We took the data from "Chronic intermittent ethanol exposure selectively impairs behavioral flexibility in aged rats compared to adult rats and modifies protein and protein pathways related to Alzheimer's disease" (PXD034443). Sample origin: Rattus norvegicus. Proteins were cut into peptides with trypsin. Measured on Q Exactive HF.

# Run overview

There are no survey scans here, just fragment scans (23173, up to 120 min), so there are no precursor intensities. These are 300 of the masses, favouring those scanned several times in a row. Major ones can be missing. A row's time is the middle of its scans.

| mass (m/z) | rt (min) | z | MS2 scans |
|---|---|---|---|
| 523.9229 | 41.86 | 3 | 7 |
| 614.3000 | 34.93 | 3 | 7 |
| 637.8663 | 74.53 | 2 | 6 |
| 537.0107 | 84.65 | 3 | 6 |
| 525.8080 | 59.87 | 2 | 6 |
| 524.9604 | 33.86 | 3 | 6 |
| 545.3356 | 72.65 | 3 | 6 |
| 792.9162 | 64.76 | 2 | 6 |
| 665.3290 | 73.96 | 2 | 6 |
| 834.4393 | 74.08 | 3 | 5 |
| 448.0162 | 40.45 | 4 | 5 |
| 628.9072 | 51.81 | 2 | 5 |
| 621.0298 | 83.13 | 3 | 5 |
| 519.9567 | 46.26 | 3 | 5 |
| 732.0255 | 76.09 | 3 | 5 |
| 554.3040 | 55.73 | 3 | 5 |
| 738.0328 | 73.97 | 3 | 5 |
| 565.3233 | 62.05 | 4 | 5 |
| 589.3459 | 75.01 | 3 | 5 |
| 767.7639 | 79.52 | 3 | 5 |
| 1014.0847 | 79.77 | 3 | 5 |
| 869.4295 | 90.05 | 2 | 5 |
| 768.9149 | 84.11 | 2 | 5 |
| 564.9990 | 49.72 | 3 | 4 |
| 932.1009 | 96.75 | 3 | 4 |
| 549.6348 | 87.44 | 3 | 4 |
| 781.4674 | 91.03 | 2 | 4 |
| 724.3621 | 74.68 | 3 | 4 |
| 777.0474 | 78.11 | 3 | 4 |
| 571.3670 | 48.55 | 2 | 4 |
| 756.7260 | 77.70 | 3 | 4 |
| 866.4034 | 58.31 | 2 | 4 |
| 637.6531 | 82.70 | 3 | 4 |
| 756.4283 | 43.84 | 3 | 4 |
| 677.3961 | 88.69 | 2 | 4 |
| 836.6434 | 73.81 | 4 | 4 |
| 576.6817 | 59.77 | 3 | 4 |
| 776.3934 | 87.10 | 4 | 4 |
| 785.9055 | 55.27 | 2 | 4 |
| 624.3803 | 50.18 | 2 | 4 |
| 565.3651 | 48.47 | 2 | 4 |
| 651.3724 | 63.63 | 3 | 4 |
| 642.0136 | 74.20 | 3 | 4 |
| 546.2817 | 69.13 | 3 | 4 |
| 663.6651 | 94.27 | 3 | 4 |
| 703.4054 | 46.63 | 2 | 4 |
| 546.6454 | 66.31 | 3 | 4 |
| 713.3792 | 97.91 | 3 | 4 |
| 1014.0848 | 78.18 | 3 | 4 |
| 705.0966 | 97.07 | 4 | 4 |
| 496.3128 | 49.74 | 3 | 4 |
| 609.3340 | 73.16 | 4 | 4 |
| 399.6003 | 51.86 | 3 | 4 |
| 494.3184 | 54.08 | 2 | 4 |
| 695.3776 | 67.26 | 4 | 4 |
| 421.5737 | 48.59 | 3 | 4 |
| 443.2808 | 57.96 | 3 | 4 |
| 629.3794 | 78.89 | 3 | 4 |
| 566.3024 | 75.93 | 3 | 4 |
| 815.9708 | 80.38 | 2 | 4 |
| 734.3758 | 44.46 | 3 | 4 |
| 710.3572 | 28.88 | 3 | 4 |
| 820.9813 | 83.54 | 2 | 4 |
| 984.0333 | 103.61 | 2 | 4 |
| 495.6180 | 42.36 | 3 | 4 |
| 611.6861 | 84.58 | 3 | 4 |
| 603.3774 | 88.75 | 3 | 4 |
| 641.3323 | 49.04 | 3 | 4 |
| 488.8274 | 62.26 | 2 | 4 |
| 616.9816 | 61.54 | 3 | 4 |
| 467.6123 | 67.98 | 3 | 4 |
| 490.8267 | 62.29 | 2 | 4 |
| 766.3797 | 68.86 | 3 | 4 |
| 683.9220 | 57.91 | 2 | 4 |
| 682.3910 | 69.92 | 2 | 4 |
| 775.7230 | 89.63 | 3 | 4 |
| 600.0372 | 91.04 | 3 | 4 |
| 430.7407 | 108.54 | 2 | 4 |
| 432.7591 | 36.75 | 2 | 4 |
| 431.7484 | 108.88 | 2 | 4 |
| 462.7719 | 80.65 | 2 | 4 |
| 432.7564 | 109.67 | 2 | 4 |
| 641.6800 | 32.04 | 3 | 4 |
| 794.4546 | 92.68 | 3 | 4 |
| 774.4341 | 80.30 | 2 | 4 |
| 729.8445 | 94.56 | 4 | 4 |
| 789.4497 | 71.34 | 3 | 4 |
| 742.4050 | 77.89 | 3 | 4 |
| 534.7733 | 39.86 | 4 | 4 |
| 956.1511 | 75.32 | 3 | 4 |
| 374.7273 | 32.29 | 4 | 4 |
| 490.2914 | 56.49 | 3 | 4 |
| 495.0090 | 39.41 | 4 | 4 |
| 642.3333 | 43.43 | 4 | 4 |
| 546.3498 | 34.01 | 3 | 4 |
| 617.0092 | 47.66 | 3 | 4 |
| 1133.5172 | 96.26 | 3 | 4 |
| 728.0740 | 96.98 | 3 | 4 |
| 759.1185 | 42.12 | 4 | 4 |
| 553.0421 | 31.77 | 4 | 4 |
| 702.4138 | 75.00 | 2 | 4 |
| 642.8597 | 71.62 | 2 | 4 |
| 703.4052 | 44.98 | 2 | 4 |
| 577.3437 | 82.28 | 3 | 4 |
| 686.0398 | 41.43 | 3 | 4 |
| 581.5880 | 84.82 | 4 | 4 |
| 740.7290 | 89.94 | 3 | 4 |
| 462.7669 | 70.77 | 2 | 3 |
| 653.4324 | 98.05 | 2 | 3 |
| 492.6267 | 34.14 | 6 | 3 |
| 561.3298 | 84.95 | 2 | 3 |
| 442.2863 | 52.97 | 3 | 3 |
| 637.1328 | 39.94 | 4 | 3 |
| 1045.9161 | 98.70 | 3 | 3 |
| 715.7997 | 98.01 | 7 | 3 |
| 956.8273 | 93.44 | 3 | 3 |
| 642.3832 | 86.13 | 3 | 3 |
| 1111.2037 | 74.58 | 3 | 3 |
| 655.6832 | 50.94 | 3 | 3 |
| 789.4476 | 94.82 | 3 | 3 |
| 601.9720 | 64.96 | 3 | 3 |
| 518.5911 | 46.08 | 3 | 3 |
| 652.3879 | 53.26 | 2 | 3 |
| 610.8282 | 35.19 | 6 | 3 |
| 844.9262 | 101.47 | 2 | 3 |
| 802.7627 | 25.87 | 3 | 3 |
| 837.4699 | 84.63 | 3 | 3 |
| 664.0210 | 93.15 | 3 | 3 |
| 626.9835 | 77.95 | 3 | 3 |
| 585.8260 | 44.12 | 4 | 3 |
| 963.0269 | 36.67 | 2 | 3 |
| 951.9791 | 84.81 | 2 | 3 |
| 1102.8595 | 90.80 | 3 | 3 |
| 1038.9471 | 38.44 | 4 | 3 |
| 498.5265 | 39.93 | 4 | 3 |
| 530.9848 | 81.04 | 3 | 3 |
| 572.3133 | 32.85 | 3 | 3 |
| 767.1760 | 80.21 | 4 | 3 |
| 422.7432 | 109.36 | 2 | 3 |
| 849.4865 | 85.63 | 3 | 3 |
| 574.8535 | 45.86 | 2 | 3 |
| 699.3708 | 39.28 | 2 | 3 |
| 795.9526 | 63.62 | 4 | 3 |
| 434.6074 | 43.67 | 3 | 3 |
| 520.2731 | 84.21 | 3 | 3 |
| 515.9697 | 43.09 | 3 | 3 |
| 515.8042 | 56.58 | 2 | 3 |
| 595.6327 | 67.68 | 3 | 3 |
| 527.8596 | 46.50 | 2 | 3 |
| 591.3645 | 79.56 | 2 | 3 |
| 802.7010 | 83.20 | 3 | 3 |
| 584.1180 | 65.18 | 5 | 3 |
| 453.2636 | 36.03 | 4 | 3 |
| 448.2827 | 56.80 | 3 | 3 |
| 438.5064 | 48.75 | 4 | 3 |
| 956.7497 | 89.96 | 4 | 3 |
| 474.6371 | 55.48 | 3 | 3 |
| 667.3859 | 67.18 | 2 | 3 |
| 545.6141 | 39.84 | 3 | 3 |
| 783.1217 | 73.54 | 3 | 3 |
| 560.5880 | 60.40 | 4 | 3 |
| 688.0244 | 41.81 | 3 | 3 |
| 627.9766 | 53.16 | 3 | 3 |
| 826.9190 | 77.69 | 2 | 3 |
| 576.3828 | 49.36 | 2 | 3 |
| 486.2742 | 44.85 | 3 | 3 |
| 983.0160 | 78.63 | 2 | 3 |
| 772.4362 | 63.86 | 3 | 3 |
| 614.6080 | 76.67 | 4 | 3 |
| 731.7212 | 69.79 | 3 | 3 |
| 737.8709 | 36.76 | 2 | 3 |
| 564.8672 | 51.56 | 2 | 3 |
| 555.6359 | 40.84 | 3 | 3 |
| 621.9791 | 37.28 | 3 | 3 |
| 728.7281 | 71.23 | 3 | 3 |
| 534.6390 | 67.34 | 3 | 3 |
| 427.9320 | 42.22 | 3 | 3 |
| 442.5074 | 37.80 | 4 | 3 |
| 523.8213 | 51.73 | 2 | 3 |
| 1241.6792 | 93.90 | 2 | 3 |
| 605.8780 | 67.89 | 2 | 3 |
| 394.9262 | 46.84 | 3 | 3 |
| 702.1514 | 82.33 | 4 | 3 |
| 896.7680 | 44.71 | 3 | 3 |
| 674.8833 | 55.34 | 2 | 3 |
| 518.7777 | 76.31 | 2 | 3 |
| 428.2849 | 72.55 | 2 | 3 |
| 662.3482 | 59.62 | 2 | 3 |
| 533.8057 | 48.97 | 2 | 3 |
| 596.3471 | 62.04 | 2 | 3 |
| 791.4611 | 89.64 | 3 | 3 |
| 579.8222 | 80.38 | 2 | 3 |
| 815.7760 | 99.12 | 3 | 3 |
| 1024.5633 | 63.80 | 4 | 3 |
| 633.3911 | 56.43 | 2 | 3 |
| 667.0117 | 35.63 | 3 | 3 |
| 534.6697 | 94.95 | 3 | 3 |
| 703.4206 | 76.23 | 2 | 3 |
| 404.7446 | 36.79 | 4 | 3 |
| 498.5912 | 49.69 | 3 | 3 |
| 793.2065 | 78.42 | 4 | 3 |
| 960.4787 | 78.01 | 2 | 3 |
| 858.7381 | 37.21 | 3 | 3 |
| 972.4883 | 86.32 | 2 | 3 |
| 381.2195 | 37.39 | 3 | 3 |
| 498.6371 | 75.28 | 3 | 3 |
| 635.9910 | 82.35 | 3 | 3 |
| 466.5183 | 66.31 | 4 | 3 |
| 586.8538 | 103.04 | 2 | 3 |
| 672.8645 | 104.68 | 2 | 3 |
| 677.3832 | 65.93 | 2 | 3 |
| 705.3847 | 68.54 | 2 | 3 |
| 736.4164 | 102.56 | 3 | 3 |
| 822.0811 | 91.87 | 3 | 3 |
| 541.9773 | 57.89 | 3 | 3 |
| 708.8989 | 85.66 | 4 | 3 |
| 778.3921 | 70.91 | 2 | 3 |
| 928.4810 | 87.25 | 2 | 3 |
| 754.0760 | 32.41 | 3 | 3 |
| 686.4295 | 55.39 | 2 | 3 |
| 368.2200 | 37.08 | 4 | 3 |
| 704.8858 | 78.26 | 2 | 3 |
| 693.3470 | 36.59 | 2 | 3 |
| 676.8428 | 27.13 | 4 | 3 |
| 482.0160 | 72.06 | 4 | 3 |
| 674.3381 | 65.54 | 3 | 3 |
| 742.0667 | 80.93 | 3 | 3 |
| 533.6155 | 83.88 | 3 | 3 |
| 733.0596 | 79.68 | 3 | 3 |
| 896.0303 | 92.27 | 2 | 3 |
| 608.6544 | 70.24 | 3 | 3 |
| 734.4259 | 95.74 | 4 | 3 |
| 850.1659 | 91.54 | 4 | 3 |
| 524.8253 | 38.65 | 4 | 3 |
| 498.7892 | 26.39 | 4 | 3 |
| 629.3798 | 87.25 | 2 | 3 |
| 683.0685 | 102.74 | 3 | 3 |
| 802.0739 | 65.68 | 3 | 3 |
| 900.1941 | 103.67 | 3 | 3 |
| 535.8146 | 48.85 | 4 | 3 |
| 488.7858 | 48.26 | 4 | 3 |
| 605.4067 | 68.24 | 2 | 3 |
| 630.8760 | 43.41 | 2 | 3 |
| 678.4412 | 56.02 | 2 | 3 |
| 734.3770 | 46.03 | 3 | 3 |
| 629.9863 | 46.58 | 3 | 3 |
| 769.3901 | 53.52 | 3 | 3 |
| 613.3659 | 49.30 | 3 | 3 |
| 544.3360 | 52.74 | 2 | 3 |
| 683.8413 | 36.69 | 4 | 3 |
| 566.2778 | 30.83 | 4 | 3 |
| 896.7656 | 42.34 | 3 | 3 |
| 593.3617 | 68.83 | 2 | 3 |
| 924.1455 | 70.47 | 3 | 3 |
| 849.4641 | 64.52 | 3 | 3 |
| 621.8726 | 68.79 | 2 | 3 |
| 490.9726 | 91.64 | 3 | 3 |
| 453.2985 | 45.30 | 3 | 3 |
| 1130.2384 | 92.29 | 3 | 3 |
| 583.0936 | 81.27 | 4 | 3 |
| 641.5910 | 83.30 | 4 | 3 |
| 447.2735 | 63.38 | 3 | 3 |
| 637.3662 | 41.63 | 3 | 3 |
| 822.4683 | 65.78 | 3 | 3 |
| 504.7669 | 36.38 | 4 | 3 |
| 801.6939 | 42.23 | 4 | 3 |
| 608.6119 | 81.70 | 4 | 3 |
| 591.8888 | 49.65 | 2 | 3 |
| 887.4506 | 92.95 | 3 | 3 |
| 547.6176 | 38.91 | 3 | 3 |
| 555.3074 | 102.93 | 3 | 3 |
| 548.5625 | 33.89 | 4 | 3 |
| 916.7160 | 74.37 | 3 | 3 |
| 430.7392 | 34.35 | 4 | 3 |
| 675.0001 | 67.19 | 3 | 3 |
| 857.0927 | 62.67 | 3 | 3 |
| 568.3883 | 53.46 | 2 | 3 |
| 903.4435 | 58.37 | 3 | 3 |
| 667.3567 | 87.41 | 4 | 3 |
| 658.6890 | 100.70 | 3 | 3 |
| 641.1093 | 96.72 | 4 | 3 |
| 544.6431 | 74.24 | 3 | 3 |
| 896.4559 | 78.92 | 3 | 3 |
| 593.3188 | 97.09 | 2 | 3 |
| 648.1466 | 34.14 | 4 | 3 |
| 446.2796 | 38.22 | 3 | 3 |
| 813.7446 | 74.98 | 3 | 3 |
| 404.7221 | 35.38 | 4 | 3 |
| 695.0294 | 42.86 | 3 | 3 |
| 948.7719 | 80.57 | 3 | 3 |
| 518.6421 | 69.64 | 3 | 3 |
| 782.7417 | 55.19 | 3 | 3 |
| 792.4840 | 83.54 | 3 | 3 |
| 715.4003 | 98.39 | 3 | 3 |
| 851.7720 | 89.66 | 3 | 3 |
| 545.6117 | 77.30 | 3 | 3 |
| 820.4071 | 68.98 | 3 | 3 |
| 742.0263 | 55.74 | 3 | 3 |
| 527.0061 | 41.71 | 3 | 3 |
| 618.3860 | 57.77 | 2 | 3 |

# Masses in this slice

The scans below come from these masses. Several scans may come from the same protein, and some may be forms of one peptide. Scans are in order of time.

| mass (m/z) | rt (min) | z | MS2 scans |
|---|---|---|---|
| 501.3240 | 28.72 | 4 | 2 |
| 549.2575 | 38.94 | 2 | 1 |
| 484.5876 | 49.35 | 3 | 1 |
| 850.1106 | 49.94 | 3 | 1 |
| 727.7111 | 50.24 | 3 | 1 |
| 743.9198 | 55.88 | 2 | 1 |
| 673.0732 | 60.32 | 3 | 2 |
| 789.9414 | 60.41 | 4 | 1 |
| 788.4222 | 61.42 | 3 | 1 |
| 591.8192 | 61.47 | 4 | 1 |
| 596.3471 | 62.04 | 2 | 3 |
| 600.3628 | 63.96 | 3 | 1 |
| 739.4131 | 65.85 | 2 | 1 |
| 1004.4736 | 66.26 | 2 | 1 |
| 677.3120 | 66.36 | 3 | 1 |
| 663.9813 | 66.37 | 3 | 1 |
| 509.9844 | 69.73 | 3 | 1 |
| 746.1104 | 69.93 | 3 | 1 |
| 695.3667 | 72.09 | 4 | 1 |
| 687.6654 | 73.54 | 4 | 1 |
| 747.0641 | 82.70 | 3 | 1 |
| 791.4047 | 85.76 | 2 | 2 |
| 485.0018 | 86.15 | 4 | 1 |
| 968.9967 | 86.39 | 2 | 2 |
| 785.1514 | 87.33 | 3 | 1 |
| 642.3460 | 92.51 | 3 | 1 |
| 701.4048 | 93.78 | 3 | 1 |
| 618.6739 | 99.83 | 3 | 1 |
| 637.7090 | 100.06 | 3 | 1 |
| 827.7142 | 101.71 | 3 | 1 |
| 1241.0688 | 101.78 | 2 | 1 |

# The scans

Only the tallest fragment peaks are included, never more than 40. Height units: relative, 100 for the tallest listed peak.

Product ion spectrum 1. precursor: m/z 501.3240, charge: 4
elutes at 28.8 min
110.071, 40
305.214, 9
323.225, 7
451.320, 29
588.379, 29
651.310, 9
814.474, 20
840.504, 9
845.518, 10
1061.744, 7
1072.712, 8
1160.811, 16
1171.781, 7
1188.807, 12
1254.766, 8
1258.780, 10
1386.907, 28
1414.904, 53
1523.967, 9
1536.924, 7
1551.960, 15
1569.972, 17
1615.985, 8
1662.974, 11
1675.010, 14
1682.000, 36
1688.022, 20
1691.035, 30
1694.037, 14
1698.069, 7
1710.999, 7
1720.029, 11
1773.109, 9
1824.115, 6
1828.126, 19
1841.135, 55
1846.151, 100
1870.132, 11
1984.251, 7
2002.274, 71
First choice: (tmtpro)-K(tmtpro)RPVVPEHK(tmtpro)
Confidence: 90%
Alternatives: nothing close
Fragment ions: 451.320: y1, 588.379: y2, 814.474: y4, 1188.807: b5, 1414.904: b7, 1551.960: b8, 1072.712: b4-NH3, 1171.781: b5-NH3, 1160.811: a5, 1386.907: a7, 1523.967: a8, 2002.274: parent, 110.071: Imm-H, 305.214: intact tag

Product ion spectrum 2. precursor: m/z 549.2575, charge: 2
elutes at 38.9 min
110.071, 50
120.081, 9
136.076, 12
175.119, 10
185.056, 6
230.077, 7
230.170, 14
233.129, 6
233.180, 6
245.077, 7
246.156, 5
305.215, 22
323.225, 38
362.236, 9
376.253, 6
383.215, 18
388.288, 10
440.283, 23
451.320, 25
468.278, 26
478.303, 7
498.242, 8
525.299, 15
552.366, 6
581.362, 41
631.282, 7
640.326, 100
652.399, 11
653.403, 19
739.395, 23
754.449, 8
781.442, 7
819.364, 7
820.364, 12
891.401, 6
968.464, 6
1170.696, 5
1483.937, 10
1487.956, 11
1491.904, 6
First choice: none found

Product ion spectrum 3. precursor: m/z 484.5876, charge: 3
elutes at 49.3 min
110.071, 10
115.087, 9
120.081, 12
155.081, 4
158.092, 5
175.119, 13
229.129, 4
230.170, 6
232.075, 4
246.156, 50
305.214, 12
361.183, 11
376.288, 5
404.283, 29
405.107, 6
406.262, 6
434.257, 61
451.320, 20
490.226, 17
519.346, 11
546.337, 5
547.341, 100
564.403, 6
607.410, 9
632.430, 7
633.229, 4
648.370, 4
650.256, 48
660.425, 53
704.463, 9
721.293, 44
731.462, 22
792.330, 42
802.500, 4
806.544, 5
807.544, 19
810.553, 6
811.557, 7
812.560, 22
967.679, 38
First choice: (tmtpro)-ELLAAC(cam)EDAR
Confidence: 99%
Alternatives: nothing close
Fragment ions: 175.119: y1, 246.156: y2, 361.183: y3, 490.226: y4, 650.256: y5, 721.293: y6, 792.330: y7, 434.257: b1, 547.341: b2, 660.425: b3, 731.462: b4, 802.500: b5, 158.092: y1-NH3, 229.129: y2-NH3, 633.229: y5-NH3, 406.262: a1, 519.346: a2, 632.430: a3, 232.075: internal-AC(cam), 405.107: internal-C(cam)ED, 305.214: intact tag

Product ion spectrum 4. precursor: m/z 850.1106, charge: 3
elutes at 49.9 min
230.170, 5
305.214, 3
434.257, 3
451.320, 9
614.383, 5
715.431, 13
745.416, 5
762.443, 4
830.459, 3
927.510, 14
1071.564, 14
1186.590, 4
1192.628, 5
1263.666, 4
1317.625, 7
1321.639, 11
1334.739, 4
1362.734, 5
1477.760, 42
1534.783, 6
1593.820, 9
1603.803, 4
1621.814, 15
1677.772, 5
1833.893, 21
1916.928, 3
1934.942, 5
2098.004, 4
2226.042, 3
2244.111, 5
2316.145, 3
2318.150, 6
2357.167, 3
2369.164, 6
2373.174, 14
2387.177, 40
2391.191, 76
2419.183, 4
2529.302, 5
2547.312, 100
First choice: (tmtpro)-ETARPGFEAVDGSPDTYK(tmtpro)
Confidence: 99%
Alternatives: nothing close
Fragment ions: 451.320: y1, 614.383: y2, 715.431: y3, 830.459: y4, 927.510: y5, 1071.564: y7, 1186.590: y8, 434.257: b1, 762.443: b4, 1192.628: b8, 1263.666: b9, 1362.734: b10, 1477.760: b11, 1534.783: b12, 1621.814: b13, 1833.893: b15, 1934.942: b16, 2098.004: b17, 745.416: b4-NH3, 1603.803: b13-H2O, 1916.928: b16-H2O, 1334.739: a10, 1593.820: a13, 305.214: intact tag

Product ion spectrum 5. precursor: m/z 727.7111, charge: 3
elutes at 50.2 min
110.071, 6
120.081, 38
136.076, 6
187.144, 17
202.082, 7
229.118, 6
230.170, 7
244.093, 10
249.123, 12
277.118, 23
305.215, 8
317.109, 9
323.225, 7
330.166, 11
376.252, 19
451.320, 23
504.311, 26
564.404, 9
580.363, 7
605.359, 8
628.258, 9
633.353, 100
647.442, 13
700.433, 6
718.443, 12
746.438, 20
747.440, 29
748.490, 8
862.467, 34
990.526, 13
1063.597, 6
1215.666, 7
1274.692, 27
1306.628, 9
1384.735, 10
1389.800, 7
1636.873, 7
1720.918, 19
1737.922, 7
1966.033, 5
First choice: unidentified

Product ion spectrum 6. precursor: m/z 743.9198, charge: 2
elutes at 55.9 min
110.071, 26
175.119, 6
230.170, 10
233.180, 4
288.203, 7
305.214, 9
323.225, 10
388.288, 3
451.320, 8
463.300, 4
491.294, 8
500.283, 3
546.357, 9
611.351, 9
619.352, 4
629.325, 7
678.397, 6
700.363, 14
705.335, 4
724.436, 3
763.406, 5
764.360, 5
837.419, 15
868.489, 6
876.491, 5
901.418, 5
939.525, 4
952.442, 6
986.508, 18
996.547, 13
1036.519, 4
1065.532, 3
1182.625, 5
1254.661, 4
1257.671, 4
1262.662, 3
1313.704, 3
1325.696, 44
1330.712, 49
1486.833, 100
First choice: (tmtpro)-WGAGSIC(cam)K(tmtpro)
Confidence: 99%
Alternatives: nothing close
Fragment ions: 451.320: y1, 611.351: y2, 724.436: y3, 868.489: y5, 939.525: y6, 996.547: y7, 491.294: b1, 619.352: b3, 763.406: b5, 876.491: b6, 1036.519: b7, 463.300: a1, 1486.833: parent, 305.214: intact tag

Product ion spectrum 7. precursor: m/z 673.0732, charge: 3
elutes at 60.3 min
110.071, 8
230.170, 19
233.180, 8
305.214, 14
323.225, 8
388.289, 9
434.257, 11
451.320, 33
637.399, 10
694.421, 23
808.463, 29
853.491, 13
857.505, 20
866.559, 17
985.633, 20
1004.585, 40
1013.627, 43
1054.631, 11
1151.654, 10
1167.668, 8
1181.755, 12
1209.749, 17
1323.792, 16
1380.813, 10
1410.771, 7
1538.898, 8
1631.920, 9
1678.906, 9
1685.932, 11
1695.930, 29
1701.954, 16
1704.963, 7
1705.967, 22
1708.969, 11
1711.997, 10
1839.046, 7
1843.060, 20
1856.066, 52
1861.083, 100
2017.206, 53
First choice: (tmtpro)-EK(tmtpro)FPVNGWK(tmtpro)
Confidence: 99%
Alternatives: nothing close
Fragment ions: 451.320: y1, 637.399: y2, 694.421: y3, 808.463: y4, 1004.585: y6, 1151.654: y7, 434.257: b1, 866.559: b2, 1013.627: b3, 1209.749: b5, 1323.792: b6, 1380.813: b7, 985.633: a3, 1181.755: a5, 2017.206: parent, 305.214: intact tag

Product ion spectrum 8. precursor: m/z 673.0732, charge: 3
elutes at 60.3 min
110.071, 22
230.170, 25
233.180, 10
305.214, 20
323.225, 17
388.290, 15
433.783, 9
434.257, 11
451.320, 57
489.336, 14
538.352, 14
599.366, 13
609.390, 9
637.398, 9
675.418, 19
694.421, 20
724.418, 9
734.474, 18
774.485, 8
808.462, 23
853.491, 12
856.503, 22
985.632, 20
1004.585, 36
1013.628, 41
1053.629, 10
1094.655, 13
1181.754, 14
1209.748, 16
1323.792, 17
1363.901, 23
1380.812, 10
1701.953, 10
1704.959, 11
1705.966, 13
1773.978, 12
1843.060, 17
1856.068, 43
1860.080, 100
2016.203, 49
The same precursor as scan 7 and at about the same time. The peaks in common include that scan's b5, b6, b7, y1, y2, y3, y4 and y6.
First choice: (tmtpro)-EK(tmtpro)FPVNGWK(tmtpro)
Confidence: 99%
Alternatives: nothing close
Fragment ions: 451.320: y1, 637.398: y2, 694.421: y3, 808.462: y4, 1004.585: y6, 434.257: b1, 433.783: b2^2, 1013.628: b3, 1209.748: b5, 1323.792: b6, 1380.812: b7, 985.632: a3, 1181.754: a5, 305.214: intact tag

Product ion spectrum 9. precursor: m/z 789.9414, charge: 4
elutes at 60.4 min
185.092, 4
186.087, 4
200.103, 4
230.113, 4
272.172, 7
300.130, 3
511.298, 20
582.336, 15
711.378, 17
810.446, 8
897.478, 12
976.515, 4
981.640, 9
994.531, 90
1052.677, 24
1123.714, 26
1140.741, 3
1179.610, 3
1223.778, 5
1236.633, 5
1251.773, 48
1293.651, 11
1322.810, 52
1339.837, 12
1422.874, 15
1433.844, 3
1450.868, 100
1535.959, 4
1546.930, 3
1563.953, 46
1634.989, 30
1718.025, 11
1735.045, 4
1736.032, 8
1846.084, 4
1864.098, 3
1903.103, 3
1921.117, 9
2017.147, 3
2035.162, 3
First choice: (tmtpro)-K(tmtpro)MLAAQAQLATQGGGQPSVEAPAAPR
Confidence: 99%
Alternatives: nothing close
Fragment ions: 272.172: y2, 511.298: y5, 582.336: y6, 711.378: y7, 810.446: y8, 897.478: y9, 994.531: y10, 1179.610: y12, 1236.633: y13, 1293.651: y14, 981.640: b3, 1052.677: b4, 1123.714: b5, 1251.773: b6, 1322.810: b7, 1450.868: b8, 1563.953: b9, 1634.989: b10, 1736.032: b11, 1864.098: b12, 1921.117: b13, 2035.162: b15, 976.515: y10-H2O, 1433.844: b8-NH3, 1546.930: b9-NH3, 1718.025: b11-H2O, 1846.084: b12-H2O, 1903.103: b13-H2O, 2017.147: b15-H2O, 1223.778: a6, 1422.874: a8, 1535.959: a9, 185.092: internal-PS, 186.087: internal-QG, 200.103: internal-AQ, 230.113: internal-TQ, 300.130: internal-QGGG

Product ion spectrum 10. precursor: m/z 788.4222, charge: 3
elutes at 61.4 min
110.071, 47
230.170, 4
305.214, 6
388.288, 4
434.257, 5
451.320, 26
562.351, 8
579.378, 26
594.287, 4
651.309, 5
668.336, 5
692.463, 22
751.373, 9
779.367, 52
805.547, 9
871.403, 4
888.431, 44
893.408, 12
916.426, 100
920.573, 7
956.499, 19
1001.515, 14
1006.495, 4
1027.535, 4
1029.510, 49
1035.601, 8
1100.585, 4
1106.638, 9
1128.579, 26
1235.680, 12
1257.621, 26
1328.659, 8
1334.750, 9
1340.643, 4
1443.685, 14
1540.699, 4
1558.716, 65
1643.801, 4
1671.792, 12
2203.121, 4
First choice: (tmtpro)-EC(cam)GQHLVEADDLLQK(tmtpro)
Confidence: 99%
Alternatives: nothing close
Fragment ions: 451.320: y1, 579.378: y2, 692.463: y3, 805.547: y4, 920.573: y5, 1035.601: y6, 1106.638: y7, 1235.680: y8, 1334.750: y9, 434.257: b1, 594.287: b2, 651.309: b3, 779.367: b4, 916.426: b5, 1029.510: b6, 1128.579: b7, 1257.621: b8, 1328.659: b9, 1443.685: b10, 1558.716: b11, 1671.792: b12, 562.351: y2-NH3, 956.499: y14-H2O^2, 1540.699: b11-H2O, 751.373: a4, 888.431: a5, 1001.515: a6, 1100.585: a7, 1643.801: a12, 110.071: Imm-H, 305.214: intact tag

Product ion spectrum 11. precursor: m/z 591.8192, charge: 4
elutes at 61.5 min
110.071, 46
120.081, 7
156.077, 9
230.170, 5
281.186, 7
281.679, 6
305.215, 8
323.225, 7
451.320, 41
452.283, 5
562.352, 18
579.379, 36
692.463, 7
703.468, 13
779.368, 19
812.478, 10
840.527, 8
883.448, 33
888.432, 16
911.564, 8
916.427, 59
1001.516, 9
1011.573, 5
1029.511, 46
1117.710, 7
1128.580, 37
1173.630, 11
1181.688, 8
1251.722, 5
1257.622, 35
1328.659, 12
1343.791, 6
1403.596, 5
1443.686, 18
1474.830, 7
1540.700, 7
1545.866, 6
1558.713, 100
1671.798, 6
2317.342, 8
First choice: (tmtpro)-EC(cam)GQHLVEADDLLQK(tmtpro) at M+1
Confidence: 99%
Alternatives: nothing close
Fragment ions: 451.320: y1, 579.379: y2, 692.463: y3, 779.368: b4, 916.427: b5, 1029.511: b6, 1128.580: b7, 1257.622: b8, 1328.659: b9, 1443.686: b10, 1558.713: b11, 1671.798: b12, 562.352: y2-NH3, 281.679: y2-NH3^2, 1540.700: b11-H2O, 888.432: a5, 1001.516: a6, 110.071: Imm-H, 305.215: intact tag

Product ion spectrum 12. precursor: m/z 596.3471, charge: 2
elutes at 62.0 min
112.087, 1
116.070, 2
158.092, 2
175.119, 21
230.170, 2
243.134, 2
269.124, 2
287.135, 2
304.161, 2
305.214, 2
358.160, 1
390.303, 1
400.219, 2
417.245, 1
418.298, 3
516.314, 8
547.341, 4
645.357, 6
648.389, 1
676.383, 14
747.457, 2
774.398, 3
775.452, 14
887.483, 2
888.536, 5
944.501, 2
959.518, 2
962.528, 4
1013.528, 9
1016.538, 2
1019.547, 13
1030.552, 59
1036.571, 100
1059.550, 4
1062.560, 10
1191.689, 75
First choice: (tmtpro)-LEEVLER
Confidence: 99%
Alternatives: nothing close
Fragment ions: 175.119: y1, 304.161: y2, 417.245: y3, 516.314: y4, 645.357: y5, 774.398: y6, 418.298: b1, 547.341: b2, 676.383: b3, 775.452: b4, 888.536: b5, 158.092: y1-NH3, 287.135: y2-NH3, 400.219: y3-NH3, 390.303: a1, 648.389: a3, 747.457: a4, 1191.689: parent, 358.160: internal-EEV, 112.087: Imm-R-NH3, 305.214: intact tag

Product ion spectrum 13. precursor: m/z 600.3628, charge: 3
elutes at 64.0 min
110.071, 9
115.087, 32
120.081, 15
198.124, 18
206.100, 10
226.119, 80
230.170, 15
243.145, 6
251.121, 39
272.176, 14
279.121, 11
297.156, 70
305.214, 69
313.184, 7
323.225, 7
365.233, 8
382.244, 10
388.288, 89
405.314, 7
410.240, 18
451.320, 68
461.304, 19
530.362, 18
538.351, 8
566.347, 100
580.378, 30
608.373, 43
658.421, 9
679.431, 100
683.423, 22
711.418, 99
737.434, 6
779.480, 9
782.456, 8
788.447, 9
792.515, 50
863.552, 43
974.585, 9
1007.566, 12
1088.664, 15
First choice: MFK(tmtpro)PQALLDK(tmtpro)
Confidence: 99%
Alternatives: nothing close
Fragment ions: 451.320: y1, 566.347: y2, 679.431: y3, 792.515: y4, 863.552: y5, 1088.664: y7, 711.418: b3, 1007.566: b6, 974.585: y6-NH3, 251.121: a2, 683.423: a3, 198.124: internal-PQ-CO, 226.119: internal-PQ, 297.156: internal-PQA, 410.240: internal-PQAL, 530.362: internal-K(tmtpro)P, 580.378: internal-FK(tmtpro), 658.421: internal-K(tmtpro)PQ, 120.081: Imm-F, 305.214: intact tag

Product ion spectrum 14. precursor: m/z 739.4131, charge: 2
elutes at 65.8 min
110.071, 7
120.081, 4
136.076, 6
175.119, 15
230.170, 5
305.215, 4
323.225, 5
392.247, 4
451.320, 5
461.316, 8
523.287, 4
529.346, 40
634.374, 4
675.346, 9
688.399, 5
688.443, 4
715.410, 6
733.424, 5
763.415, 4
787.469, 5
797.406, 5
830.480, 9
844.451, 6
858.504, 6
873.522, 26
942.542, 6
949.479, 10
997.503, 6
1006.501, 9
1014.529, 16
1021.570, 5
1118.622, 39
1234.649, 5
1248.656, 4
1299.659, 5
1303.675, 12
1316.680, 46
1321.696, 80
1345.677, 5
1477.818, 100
First choice: (tmtpro)-SLEEADGLLAR
Confidence: 99%
Alternatives: nothing close
Fragment ions: 175.119: y1, 529.346: y5, 715.410: y7, 844.451: y8, 392.247: b1, 634.374: b3, 763.415: b4, 949.479: b6, 1006.501: b7, 1477.818: parent, 305.215: intact tag

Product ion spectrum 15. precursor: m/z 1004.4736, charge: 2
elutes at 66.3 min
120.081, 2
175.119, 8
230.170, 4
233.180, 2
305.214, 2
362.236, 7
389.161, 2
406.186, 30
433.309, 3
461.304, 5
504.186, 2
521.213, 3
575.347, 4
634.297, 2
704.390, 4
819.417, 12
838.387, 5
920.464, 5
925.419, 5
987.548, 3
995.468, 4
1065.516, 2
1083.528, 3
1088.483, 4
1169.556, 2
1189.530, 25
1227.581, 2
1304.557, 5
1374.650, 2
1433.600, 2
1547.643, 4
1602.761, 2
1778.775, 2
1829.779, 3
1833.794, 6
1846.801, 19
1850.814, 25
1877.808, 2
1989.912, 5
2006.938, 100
First choice: (tmtpro)-GVNEDTYSGFLDC(cam)AR
Confidence: 99%
Alternatives: nothing close
Fragment ions: 175.119: y1, 406.186: y3, 521.213: y4, 634.297: y5, 838.387: y7, 925.419: y8, 1088.483: y9, 1189.530: y10, 1304.557: y11, 1433.600: y12, 1547.643: y13, 362.236: b1, 461.304: b2, 575.347: b3, 704.390: b4, 819.417: b5, 920.464: b6, 1083.528: b7, 1227.581: b9, 1374.650: b10, 1602.761: b12, 389.161: y3-NH3, 504.186: y4-NH3, 1065.516: b7-H2O, 433.309: a2, 995.468: parent-H2O^2, 120.081: Imm-F, 305.214: intact tag

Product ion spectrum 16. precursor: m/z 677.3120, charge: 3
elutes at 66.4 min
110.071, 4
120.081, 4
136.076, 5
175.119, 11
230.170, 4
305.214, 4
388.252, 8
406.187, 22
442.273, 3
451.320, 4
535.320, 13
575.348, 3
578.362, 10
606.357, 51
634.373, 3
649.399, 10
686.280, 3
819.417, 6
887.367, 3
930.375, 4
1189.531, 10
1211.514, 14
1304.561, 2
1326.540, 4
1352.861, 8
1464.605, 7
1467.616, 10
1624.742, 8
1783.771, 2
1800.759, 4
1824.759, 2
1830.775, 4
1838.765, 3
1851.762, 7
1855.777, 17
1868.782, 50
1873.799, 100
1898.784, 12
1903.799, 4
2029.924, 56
First choice: (tmtpro)-GVNEDTYSGFLDC(cam)AR with a sodium ion in place of a proton (+21.982 Da) (unlocalised)
Confidence: 40%
Alternatives: nothing close
Fragment ions: 175.119: y1, 406.187: y3, 1189.531: y10, 1326.540: y11, 575.348: b3, 1624.742: b12, 2029.924: parent, 120.081: Imm-F, 136.076: Imm-Y, 305.214: intact tag

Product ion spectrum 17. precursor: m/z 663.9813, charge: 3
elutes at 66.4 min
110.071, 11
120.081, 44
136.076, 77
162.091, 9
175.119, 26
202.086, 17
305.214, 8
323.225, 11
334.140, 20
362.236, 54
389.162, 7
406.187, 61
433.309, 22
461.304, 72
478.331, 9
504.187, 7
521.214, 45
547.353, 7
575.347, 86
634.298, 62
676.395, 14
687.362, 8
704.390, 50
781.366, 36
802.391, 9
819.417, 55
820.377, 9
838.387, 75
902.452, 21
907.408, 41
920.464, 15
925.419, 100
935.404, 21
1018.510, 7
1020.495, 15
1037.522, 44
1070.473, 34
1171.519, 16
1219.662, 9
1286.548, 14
Compared with scan 15, the neutral mass is about 18.01 Da lighter. Recurring here: scan 15's b4, b5, b6, y1, y3, y4, y5 and y7. Moved by the same mass: that scan's y8 to 907.408, y9 to 1070.473, y10 to 1171.519, y11 to 1286.548.
First choice: (tmtpro)-GVNEDTYS(-h2o)GFLDC(cam)AR
Confidence: 85%
Alternatives: nothing close
Fragment ions: 175.119: y1, 406.187: y3, 521.214: y4, 634.298: y5, 781.366: y6, 838.387: y7, 907.408: y8, 1070.473: y9, 1171.519: y10, 1286.548: y11, 362.236: b1, 461.304: b2, 575.347: b3, 704.390: b4, 819.417: b5, 920.464: b6, 389.162: y3-NH3, 504.187: y4-NH3, 820.377: y7-H2O, 687.362: b4-NH3, 802.391: b5-NH3, 902.452: b6-H2O, 433.309: a2, 547.353: a3, 676.395: a4, 334.140: internal-TYS(-h2o), 120.081: Imm-F, 136.076: Imm-Y, 305.214: intact tag

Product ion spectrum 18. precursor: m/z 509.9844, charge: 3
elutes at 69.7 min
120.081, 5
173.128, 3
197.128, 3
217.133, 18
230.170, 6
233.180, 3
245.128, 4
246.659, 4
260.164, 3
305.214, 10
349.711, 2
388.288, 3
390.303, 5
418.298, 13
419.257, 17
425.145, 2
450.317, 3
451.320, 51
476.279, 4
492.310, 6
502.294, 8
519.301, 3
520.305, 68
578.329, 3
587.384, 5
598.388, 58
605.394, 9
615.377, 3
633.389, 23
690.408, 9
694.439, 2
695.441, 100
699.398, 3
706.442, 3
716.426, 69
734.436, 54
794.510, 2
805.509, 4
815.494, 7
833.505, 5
First choice: (tmtpro)-NTITVPFK(tmtpro)
Confidence: 99%
Alternatives: nothing close
Fragment ions: 451.320: y1, 598.388: y2, 695.441: y3, 794.510: y4, 419.257: b1, 520.305: b2, 633.389: b3, 734.436: b4, 833.505: b5, 502.294: b2-H2O, 615.377: b3-H2O, 716.426: b4-H2O, 815.494: b5-H2O, 492.310: a2, 605.394: a3, 706.442: a4, 805.509: a5, 197.128: internal-VP, 217.133: internal-PF-CO, 245.128: internal-PF, 120.081: Imm-F, 305.214: intact tag

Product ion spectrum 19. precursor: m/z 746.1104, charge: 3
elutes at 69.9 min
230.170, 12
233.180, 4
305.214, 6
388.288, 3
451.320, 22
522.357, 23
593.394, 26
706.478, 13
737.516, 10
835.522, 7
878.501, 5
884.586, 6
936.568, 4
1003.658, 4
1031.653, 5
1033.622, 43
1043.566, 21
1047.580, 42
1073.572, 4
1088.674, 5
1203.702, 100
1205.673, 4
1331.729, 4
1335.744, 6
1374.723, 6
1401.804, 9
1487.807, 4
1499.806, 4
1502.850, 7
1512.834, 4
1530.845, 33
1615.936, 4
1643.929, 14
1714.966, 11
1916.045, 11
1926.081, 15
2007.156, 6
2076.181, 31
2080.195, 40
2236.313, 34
First choice: (tmtpro)-K(tmtpro)FFGDPTELAAK(tmtpro)
Confidence: 99%
Alternatives: nothing close
Fragment ions: 451.320: y1, 522.357: y2, 593.394: y3, 706.478: y4, 835.522: y5, 936.568: y6, 1033.622: y7, 1205.673: y9, 1499.806: y11, 737.516: b1, 884.586: b2, 1031.653: b3, 1088.674: b4, 1203.702: b5, 1401.804: b7, 1530.845: b8, 1643.929: b9, 1714.966: b10, 1512.834: b8-H2O, 1003.658: a3, 1502.850: a8, 1615.936: a9, 2236.313: parent, 305.214: intact tag

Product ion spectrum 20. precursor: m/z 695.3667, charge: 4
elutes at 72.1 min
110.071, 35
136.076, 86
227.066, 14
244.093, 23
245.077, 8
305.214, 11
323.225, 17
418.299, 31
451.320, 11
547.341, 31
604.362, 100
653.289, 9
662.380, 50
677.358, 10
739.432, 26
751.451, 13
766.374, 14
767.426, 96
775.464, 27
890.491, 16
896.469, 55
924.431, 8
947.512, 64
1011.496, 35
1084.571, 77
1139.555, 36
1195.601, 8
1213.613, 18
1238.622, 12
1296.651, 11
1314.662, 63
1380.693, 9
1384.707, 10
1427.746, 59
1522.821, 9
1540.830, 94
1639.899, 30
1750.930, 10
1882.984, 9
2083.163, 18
First choice: (tmtpro)-IEGYEDQVLITEHGDLGN(-nh3)GK(tmtpro)
Confidence: 70%
Alternatives: nothing close
Fragment ions: 451.320: y1, 662.380: y4, 775.464: y5, 890.491: y6, 947.512: y7, 1084.571: y8, 1213.613: y9, 1314.662: y10, 1427.746: y11, 1540.830: y12, 1639.899: y13, 1882.984: y15, 418.299: b1, 547.341: b2, 604.362: b3, 767.426: b4, 896.469: b5, 1011.496: b6, 1139.555: b7, 1238.622: b8, 1195.601: y9-H2O, 1296.651: y10-H2O, 1522.821: y12-H2O, 1750.930: y14-NH3, 739.432: a4, 227.066: internal-ED-H2O, 244.093: internal-DQ, 245.077: internal-ED, 110.071: Imm-H, 136.076: Imm-Y, 305.214: intact tag

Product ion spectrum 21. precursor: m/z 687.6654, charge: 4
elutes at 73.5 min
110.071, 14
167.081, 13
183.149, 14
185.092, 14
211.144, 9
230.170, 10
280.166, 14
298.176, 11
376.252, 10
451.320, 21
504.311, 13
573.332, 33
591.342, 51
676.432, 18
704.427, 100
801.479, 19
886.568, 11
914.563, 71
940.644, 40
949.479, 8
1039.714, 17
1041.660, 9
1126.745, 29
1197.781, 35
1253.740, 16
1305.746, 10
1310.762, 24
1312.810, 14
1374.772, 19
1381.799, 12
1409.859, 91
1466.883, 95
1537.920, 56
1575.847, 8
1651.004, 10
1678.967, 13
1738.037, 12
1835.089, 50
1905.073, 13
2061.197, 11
First choice: unassigned

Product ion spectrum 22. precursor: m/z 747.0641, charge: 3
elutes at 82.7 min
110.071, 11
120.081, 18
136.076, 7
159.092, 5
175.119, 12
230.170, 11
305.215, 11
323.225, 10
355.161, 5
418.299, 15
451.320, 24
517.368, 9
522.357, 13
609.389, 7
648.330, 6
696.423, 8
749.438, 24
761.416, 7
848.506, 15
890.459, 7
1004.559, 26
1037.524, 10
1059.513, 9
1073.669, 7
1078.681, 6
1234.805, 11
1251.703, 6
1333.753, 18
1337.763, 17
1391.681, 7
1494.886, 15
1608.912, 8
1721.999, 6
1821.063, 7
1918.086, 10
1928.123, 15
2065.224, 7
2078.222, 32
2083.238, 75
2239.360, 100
First choice: (tmtpro)-LTTEVPEQFEIAESVSR
Confidence: 99%
Alternatives: nothing close
Fragment ions: 175.119: y1, 648.330: y6, 761.416: y7, 890.459: y8, 1037.524: y9, 1391.681: y12, 418.299: b1, 749.438: b4, 848.506: b5, 120.081: Imm-F, 305.215: intact tag

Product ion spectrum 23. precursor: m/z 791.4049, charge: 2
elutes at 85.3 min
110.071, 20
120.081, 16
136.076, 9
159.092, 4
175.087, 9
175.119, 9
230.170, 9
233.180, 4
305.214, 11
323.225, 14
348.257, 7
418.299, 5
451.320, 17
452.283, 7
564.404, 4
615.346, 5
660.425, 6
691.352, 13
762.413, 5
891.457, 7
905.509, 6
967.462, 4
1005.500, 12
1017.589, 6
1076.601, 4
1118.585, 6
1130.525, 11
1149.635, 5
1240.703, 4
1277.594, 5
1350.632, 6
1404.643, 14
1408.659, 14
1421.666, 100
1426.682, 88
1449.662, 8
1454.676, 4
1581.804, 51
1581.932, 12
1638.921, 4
First choice: (tmtpro)-FYFENLW(ox)SR
Confidence: 75%
Alternatives: nothing close
Fragment ions: 175.119: y1, 691.352: y5, 967.462: y7, 1130.525: y8, 452.283: b1, 615.346: b2, 762.413: b3, 891.457: b4, 1005.500: b5, 1118.585: b6, 1581.804: parent, 120.081: Imm-F, 136.076: Imm-Y, 159.092: Imm-W, 305.214: intact tag

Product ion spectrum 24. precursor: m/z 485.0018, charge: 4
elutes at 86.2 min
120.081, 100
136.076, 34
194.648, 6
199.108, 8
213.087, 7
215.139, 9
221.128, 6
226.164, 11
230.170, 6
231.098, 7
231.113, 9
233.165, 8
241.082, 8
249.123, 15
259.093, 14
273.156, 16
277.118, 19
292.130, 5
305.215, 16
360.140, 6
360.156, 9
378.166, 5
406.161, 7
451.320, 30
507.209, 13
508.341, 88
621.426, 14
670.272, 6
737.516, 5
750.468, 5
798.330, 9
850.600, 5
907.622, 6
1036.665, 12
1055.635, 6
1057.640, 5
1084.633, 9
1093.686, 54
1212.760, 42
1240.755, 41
First choice: FTEEYQLFEELGK(tmtpro)
Confidence: 99%
Alternatives: nothing close
Fragment ions: 451.320: y1, 226.164: y1^2, 508.341: y2, 621.426: y3, 750.468: y4, 249.123: b2, 378.166: b3, 507.209: b4, 670.272: b5, 798.330: b6, 231.113: b2-H2O, 360.156: b3-H2O, 221.128: a2, 213.087: internal-TE-H2O, 231.098: internal-TE, 241.082: internal-EE-H2O, 259.093: internal-EE, 277.118: internal-FE, 292.130: internal-YQ, 360.140: internal-TEE, 406.161: internal-FEE, 120.081: Imm-F, 136.076: Imm-Y, 305.215: intact tag

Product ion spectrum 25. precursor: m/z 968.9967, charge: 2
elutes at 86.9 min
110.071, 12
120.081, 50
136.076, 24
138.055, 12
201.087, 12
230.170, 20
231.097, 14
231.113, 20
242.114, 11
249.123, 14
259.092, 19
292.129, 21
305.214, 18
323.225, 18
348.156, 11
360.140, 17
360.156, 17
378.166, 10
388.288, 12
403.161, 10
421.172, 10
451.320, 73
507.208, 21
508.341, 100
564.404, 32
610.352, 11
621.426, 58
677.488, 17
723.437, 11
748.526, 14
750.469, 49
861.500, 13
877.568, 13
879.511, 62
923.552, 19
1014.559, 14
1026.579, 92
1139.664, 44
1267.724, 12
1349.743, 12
Same neutral mass as scan 24, at another charge. Recurring here: scan 24's b2, b3, b4, y1, y2, y3 and y4.
First choice: FTEEYQLFEELGK(tmtpro)
Confidence: 99%
Alternatives: nothing close
Fragment ions: 451.320: y1, 508.341: y2, 621.426: y3, 750.469: y4, 879.511: y5, 1026.579: y6, 1139.664: y7, 1267.724: y8, 249.123: b2, 378.166: b3, 507.208: b4, 861.500: y5-H2O, 231.113: b2-H2O, 360.156: b3-H2O, 231.097: internal-TE, 259.092: internal-EE, 292.129: internal-YQ, 360.140: internal-TEE, 403.161: internal-EYQ-H2O, 421.172: internal-EYQ, 120.081: Imm-F, 136.076: Imm-Y, 305.214: intact tag

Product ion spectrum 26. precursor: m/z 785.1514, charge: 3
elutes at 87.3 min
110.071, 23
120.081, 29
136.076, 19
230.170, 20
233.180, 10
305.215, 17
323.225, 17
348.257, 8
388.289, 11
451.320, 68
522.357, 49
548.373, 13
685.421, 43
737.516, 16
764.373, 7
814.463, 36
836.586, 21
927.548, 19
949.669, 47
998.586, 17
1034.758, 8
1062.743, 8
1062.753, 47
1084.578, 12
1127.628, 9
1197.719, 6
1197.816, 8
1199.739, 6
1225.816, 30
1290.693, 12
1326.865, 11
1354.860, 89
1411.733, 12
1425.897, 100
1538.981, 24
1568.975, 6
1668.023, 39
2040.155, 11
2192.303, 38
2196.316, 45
First choice: (tmtpro)-K(tmtpro)VLLYEALEYAK(tmtpro) at M+1
Confidence: 99%
Alternatives: nothing close
Fragment ions: 451.320: y1, 522.357: y2, 685.421: y3, 814.463: y4, 927.548: y5, 998.586: y6, 1127.628: y7, 1290.693: y8, 737.516: b1, 836.586: b2, 949.669: b3, 1062.753: b4, 1225.816: b5, 1354.860: b6, 1425.897: b7, 1538.981: b8, 1668.023: b9, 1034.758: a4, 1197.816: a5, 1326.865: a6, 136.076: Imm-Y, 305.215: intact tag

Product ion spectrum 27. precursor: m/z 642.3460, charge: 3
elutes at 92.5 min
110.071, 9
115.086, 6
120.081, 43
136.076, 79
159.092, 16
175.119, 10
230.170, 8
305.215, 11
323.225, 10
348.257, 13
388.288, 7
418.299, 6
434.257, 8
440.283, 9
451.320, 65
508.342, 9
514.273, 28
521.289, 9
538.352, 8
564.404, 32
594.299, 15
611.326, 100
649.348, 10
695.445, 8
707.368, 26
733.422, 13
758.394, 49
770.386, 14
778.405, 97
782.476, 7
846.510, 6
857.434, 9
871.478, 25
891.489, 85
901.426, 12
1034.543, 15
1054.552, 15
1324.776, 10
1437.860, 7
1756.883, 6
First choice: (tmtpro)-ESWALYLFPPQNR
Confidence: 99%
Alternatives: nothing close
Fragment ions: 175.119: y1, 514.273: y4, 611.326: y5, 758.394: y6, 871.478: y7, 1034.543: y8, 434.257: b1, 521.289: b2, 707.368: b3, 778.405: b4, 891.489: b5, 1054.552: b6, 594.299: y5-NH3, 120.081: Imm-F, 136.076: Imm-Y, 159.092: Imm-W, 305.215: intact tag

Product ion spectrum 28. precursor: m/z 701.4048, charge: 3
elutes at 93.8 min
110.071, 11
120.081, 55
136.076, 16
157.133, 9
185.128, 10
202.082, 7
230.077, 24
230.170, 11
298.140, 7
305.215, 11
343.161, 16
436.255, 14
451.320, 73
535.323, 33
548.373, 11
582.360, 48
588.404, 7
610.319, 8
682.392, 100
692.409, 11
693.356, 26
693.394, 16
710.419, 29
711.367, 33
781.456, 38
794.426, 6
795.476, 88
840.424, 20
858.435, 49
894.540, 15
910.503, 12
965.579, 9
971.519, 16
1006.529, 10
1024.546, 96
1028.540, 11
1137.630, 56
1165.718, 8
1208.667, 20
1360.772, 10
First choice: (tmtpro)-MVFIN(deam)NIALAQMK(tmtpro)
Confidence: 95%
Alternatives: nothing close
Fragment ions: 451.320: y1, 582.360: y2, 710.419: y3, 781.456: y4, 894.540: y5, 965.579: y6, 436.255: b1, 535.323: b2, 682.392: b3, 795.476: b4, 910.503: b5, 1024.546: b6, 1137.630: b7, 1208.667: b8, 692.409: y3-H2O, 693.394: y3-NH3, 1006.529: b6-H2O, 157.133: internal-IA-CO, 185.128: internal-IA, 202.082: internal-N(deam)N-CO, 230.077: internal-N(deam)N, 343.161: internal-IN(deam)N, 120.081: Imm-F, 305.215: intact tag

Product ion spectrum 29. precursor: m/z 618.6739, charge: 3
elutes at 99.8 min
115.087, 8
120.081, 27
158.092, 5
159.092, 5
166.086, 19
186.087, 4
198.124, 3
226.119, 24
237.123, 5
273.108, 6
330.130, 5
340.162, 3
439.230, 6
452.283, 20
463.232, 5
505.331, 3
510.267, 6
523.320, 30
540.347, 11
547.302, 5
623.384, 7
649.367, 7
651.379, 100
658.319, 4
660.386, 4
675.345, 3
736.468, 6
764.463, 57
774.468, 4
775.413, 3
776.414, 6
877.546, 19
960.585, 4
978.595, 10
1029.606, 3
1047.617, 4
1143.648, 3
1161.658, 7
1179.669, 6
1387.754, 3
First choice: (tmtpro)-FAQILTSNPQVNAF
Confidence: 99%
Alternatives: nothing close
Fragment ions: 166.086: y1, 237.123: y2, 675.345: y6, 452.283: b1, 523.320: b2, 651.379: b3, 764.463: b4, 877.546: b5, 978.595: b6, 1179.669: b8, 658.319: y6-NH3, 960.585: b6-H2O, 1047.617: b7-H2O, 1161.658: b8-H2O, 1387.754: b10-NH3, 623.384: a3, 736.468: a4, 158.092: internal-NA-CO, 186.087: internal-NA, 198.124: internal-PQ-CO, 226.119: internal-PQ, 340.162: internal-NPQ, 439.230: internal-NPQV, 510.267: internal-PQVNA, 120.081: Imm-F

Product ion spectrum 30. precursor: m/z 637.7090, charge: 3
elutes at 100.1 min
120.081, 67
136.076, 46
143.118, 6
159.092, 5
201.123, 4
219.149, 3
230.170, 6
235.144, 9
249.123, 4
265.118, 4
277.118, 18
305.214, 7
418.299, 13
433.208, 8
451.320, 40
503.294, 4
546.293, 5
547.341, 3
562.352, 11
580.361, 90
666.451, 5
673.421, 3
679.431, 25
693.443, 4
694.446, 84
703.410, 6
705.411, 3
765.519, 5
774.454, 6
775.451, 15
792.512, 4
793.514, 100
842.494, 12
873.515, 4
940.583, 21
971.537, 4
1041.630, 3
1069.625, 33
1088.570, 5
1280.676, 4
First choice: (tmtpro)-LYLVFEYVEK(tmtpro)
Confidence: 99%
Alternatives: nothing close
Fragment ions: 451.320: y1, 580.361: y2, 679.431: y3, 842.494: y4, 971.537: y5, 418.299: b1, 694.446: b3, 793.514: b4, 940.583: b5, 1069.625: b6, 562.352: y2-H2O, 666.451: a3, 765.519: a4, 1041.630: a6, 249.123: internal-FE-CO, 277.118: internal-FE, 120.081: Imm-F, 136.076: Imm-Y, 305.214: intact tag

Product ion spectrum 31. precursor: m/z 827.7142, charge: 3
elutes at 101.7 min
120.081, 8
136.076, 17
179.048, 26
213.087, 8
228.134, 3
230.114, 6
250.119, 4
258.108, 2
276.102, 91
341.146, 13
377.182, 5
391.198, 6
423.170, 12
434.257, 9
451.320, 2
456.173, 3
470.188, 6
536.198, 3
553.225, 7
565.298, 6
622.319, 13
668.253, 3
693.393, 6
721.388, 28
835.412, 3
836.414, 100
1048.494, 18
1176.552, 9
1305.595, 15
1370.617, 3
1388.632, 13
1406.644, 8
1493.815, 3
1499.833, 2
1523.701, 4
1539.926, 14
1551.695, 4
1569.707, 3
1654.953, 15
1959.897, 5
First choice: (tmtpro)-EMGVDPDQETYINYVFPC(cam)
Confidence: 99%
Alternatives: nothing close
Fragment ions: 179.048: y1, 276.102: y2, 423.170: y3, 434.257: b1, 565.298: b2, 622.319: b3, 721.388: b4, 836.414: b5, 1048.494: b7, 1176.552: b8, 1305.595: b9, 1406.644: b10, 1569.707: b11, 1959.897: b14, 1388.632: b10-H2O, 1551.695: b11-H2O, 693.393: a4, 213.087: internal-DP, 228.134: internal-IN, 230.114: internal-QE-CO, 258.108: internal-QE, 341.146: internal-PDQ, 377.182: internal-NYV, 391.198: internal-YIN, 456.173: internal-DPDQ, 470.188: internal-PDQE, 120.081: Imm-F, 136.076: Imm-Y

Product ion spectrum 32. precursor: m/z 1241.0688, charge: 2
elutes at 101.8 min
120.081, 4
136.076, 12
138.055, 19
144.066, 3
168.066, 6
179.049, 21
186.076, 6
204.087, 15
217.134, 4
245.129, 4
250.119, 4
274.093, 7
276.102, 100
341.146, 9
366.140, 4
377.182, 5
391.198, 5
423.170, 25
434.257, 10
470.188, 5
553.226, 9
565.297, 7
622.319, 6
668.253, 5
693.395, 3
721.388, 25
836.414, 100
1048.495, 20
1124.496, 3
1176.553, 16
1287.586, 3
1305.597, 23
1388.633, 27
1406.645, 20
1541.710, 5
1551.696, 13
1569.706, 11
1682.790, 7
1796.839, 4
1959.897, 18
The same neutral mass as scan 31, at another charge and at about the same time. Recurring here: scan 31's b8, b9, b10, b11, b14, y1, y2 and y3.
First choice: (tmtpro)-EMGVDPDQETYINYVFPC(cam)
Confidence: 99%
Alternatives: nothing close
Fragment ions: 179.049: y1, 276.102: y2, 423.170: y3, 434.257: b1, 565.297: b2, 622.319: b3, 721.388: b4, 836.414: b5, 1048.495: b7, 1176.553: b8, 1305.597: b9, 1406.645: b10, 1569.706: b11, 1682.790: b12, 1796.839: b13, 1959.897: b14, 1287.586: b9-H2O, 1388.633: b10-H2O, 1551.696: b11-H2O, 693.395: a4, 1541.710: a11, 217.134: internal-FP-CO, 245.129: internal-FP, 341.146: internal-PDQ, 377.182: internal-NYV, 391.198: internal-YIN, 470.188: internal-PDQE, 120.081: Imm-F, 136.076: Imm-Y

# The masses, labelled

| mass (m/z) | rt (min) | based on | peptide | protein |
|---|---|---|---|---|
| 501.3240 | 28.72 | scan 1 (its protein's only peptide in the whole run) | (tmtpro)-K(tmtpro)RPVVPEHK(tmtpro) | Zc3h12b (rests on one peptide) |
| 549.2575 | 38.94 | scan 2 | unknown | - |
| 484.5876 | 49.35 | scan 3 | (tmtpro)-ELLAAC(cam)EDAR | Sptbn4 |
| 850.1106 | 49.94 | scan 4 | (tmtpro)-ETARPGFEAVDGSPDTYK(tmtpro) | Gbf1 |
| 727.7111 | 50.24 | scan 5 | unknown | - |
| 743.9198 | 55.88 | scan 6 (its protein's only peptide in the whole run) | (tmtpro)-WGAGSIC(cam)K(tmtpro) | Fuca2 (rests on one peptide) |
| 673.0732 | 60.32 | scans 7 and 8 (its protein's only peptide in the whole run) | (tmtpro)-EK(tmtpro)FPVNGWK(tmtpro) | Mtmr1 (rests on one peptide) |
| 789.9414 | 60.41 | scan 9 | (tmtpro)-K(tmtpro)MLAAQAQLATQGGGQPSVEAPAAPR | Slc25a22 |
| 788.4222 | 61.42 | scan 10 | (tmtpro)-EC(cam)GQHLVEADDLLQK(tmtpro) | Sptbn4 |
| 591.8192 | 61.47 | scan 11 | (tmtpro)-EC(cam)GQHLVEADDLLQK(tmtpro) at M+1 | Sptbn4 |
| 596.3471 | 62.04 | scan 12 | (tmtpro)-LEEVLER | Sptbn4 |
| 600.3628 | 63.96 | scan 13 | MFK(tmtpro)PQALLDK(tmtpro) | Fermt2 |
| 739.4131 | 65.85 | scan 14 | (tmtpro)-SLEEADGLLAR | Sptbn4 |
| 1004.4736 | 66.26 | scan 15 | (tmtpro)-GVNEDTYSGFLDC(cam)AR | Slc25a22 |
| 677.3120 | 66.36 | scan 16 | (tmtpro)-GVNEDTYSGFLDC(cam)AR, carrying a sodium ion in place of a proton (+21.982 Da) at an undetermined site (only a guess) | Slc25a22, if the peptide is right |
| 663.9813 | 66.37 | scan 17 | (tmtpro)-GVNEDTYS(-h2o)GFLDC(cam)AR | Slc25a22 |
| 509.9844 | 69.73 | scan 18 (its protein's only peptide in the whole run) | (tmtpro)-NTITVPFK(tmtpro) | Purg (rests on one peptide) |
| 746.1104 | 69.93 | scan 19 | (tmtpro)-K(tmtpro)FFGDPTELAAK(tmtpro) | Sptbn4 |
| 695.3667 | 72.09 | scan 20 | (tmtpro)-IEGYEDQVLITEHGDLGN(-nh3)GK(tmtpro) (uncertain) | Capza2, if the peptide is right |
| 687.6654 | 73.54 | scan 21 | unknown | - |
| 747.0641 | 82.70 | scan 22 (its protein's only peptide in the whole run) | (tmtpro)-LTTEVPEQFEIAESVSR | Tjp3 (rests on one peptide) |
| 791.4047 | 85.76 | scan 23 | (tmtpro)-FYFENLW(ox)SR (uncertain) | Camk2a, if the peptide is right |
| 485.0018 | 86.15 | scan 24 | FTEEYQLFEELGK(tmtpro) | Camk2a |
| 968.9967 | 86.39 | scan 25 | FTEEYQLFEELGK(tmtpro) | Camk2a |
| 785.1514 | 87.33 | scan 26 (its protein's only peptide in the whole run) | (tmtpro)-K(tmtpro)VLLYEALEYAK(tmtpro) at M+1 | Rmdn1 (rests on one peptide) |
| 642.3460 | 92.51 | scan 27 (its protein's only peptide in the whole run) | (tmtpro)-ESWALYLFPPQNR | Cacna1h (rests on one peptide) |
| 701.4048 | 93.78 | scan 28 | (tmtpro)-MVFIN(deam)NIALAQMK(tmtpro) | Lrpprc |
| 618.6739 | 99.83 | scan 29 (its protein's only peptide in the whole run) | (tmtpro)-FAQILTSNPQVNAF | Vwa8 (rests on one peptide) |
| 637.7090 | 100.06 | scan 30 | (tmtpro)-LYLVFEYVEK(tmtpro) | Cdkl5 |
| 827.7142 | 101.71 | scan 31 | (tmtpro)-EMGVDPDQETYINYVFPC(cam) | Lrpprc |
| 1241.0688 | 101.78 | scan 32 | (tmtpro)-EMGVDPDQETYINYVFPC(cam) | Lrpprc |

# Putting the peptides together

- Scans 3, 10, 11, 12, 14 and 19: 5 peptides of Spectrin, beta, non-erythrocytic 4 (Sptbn4, A0A0G2K677). These scans cover residues 611-625, 1165-1175, 1615-1621, 1970-1979 and 2176-2187 of its 2609 residues.
- Scans 9, 15 and 17: 2 peptides of Mitochondrial glutamate carrier 1 (Slc25a22, A0A0G2K5L2). These scans cover residues 142-167 and 259-273 of its 323 residues. Scan 16 may belong here too.
- Scans 28, 31 and 32: 2 peptides of Leucine-rich PPR motif-containing protein, mitochondrial (Lrpprc, Q5SGE0). These scans cover residues 466-483 and 1175-1187 of its 1392 residues.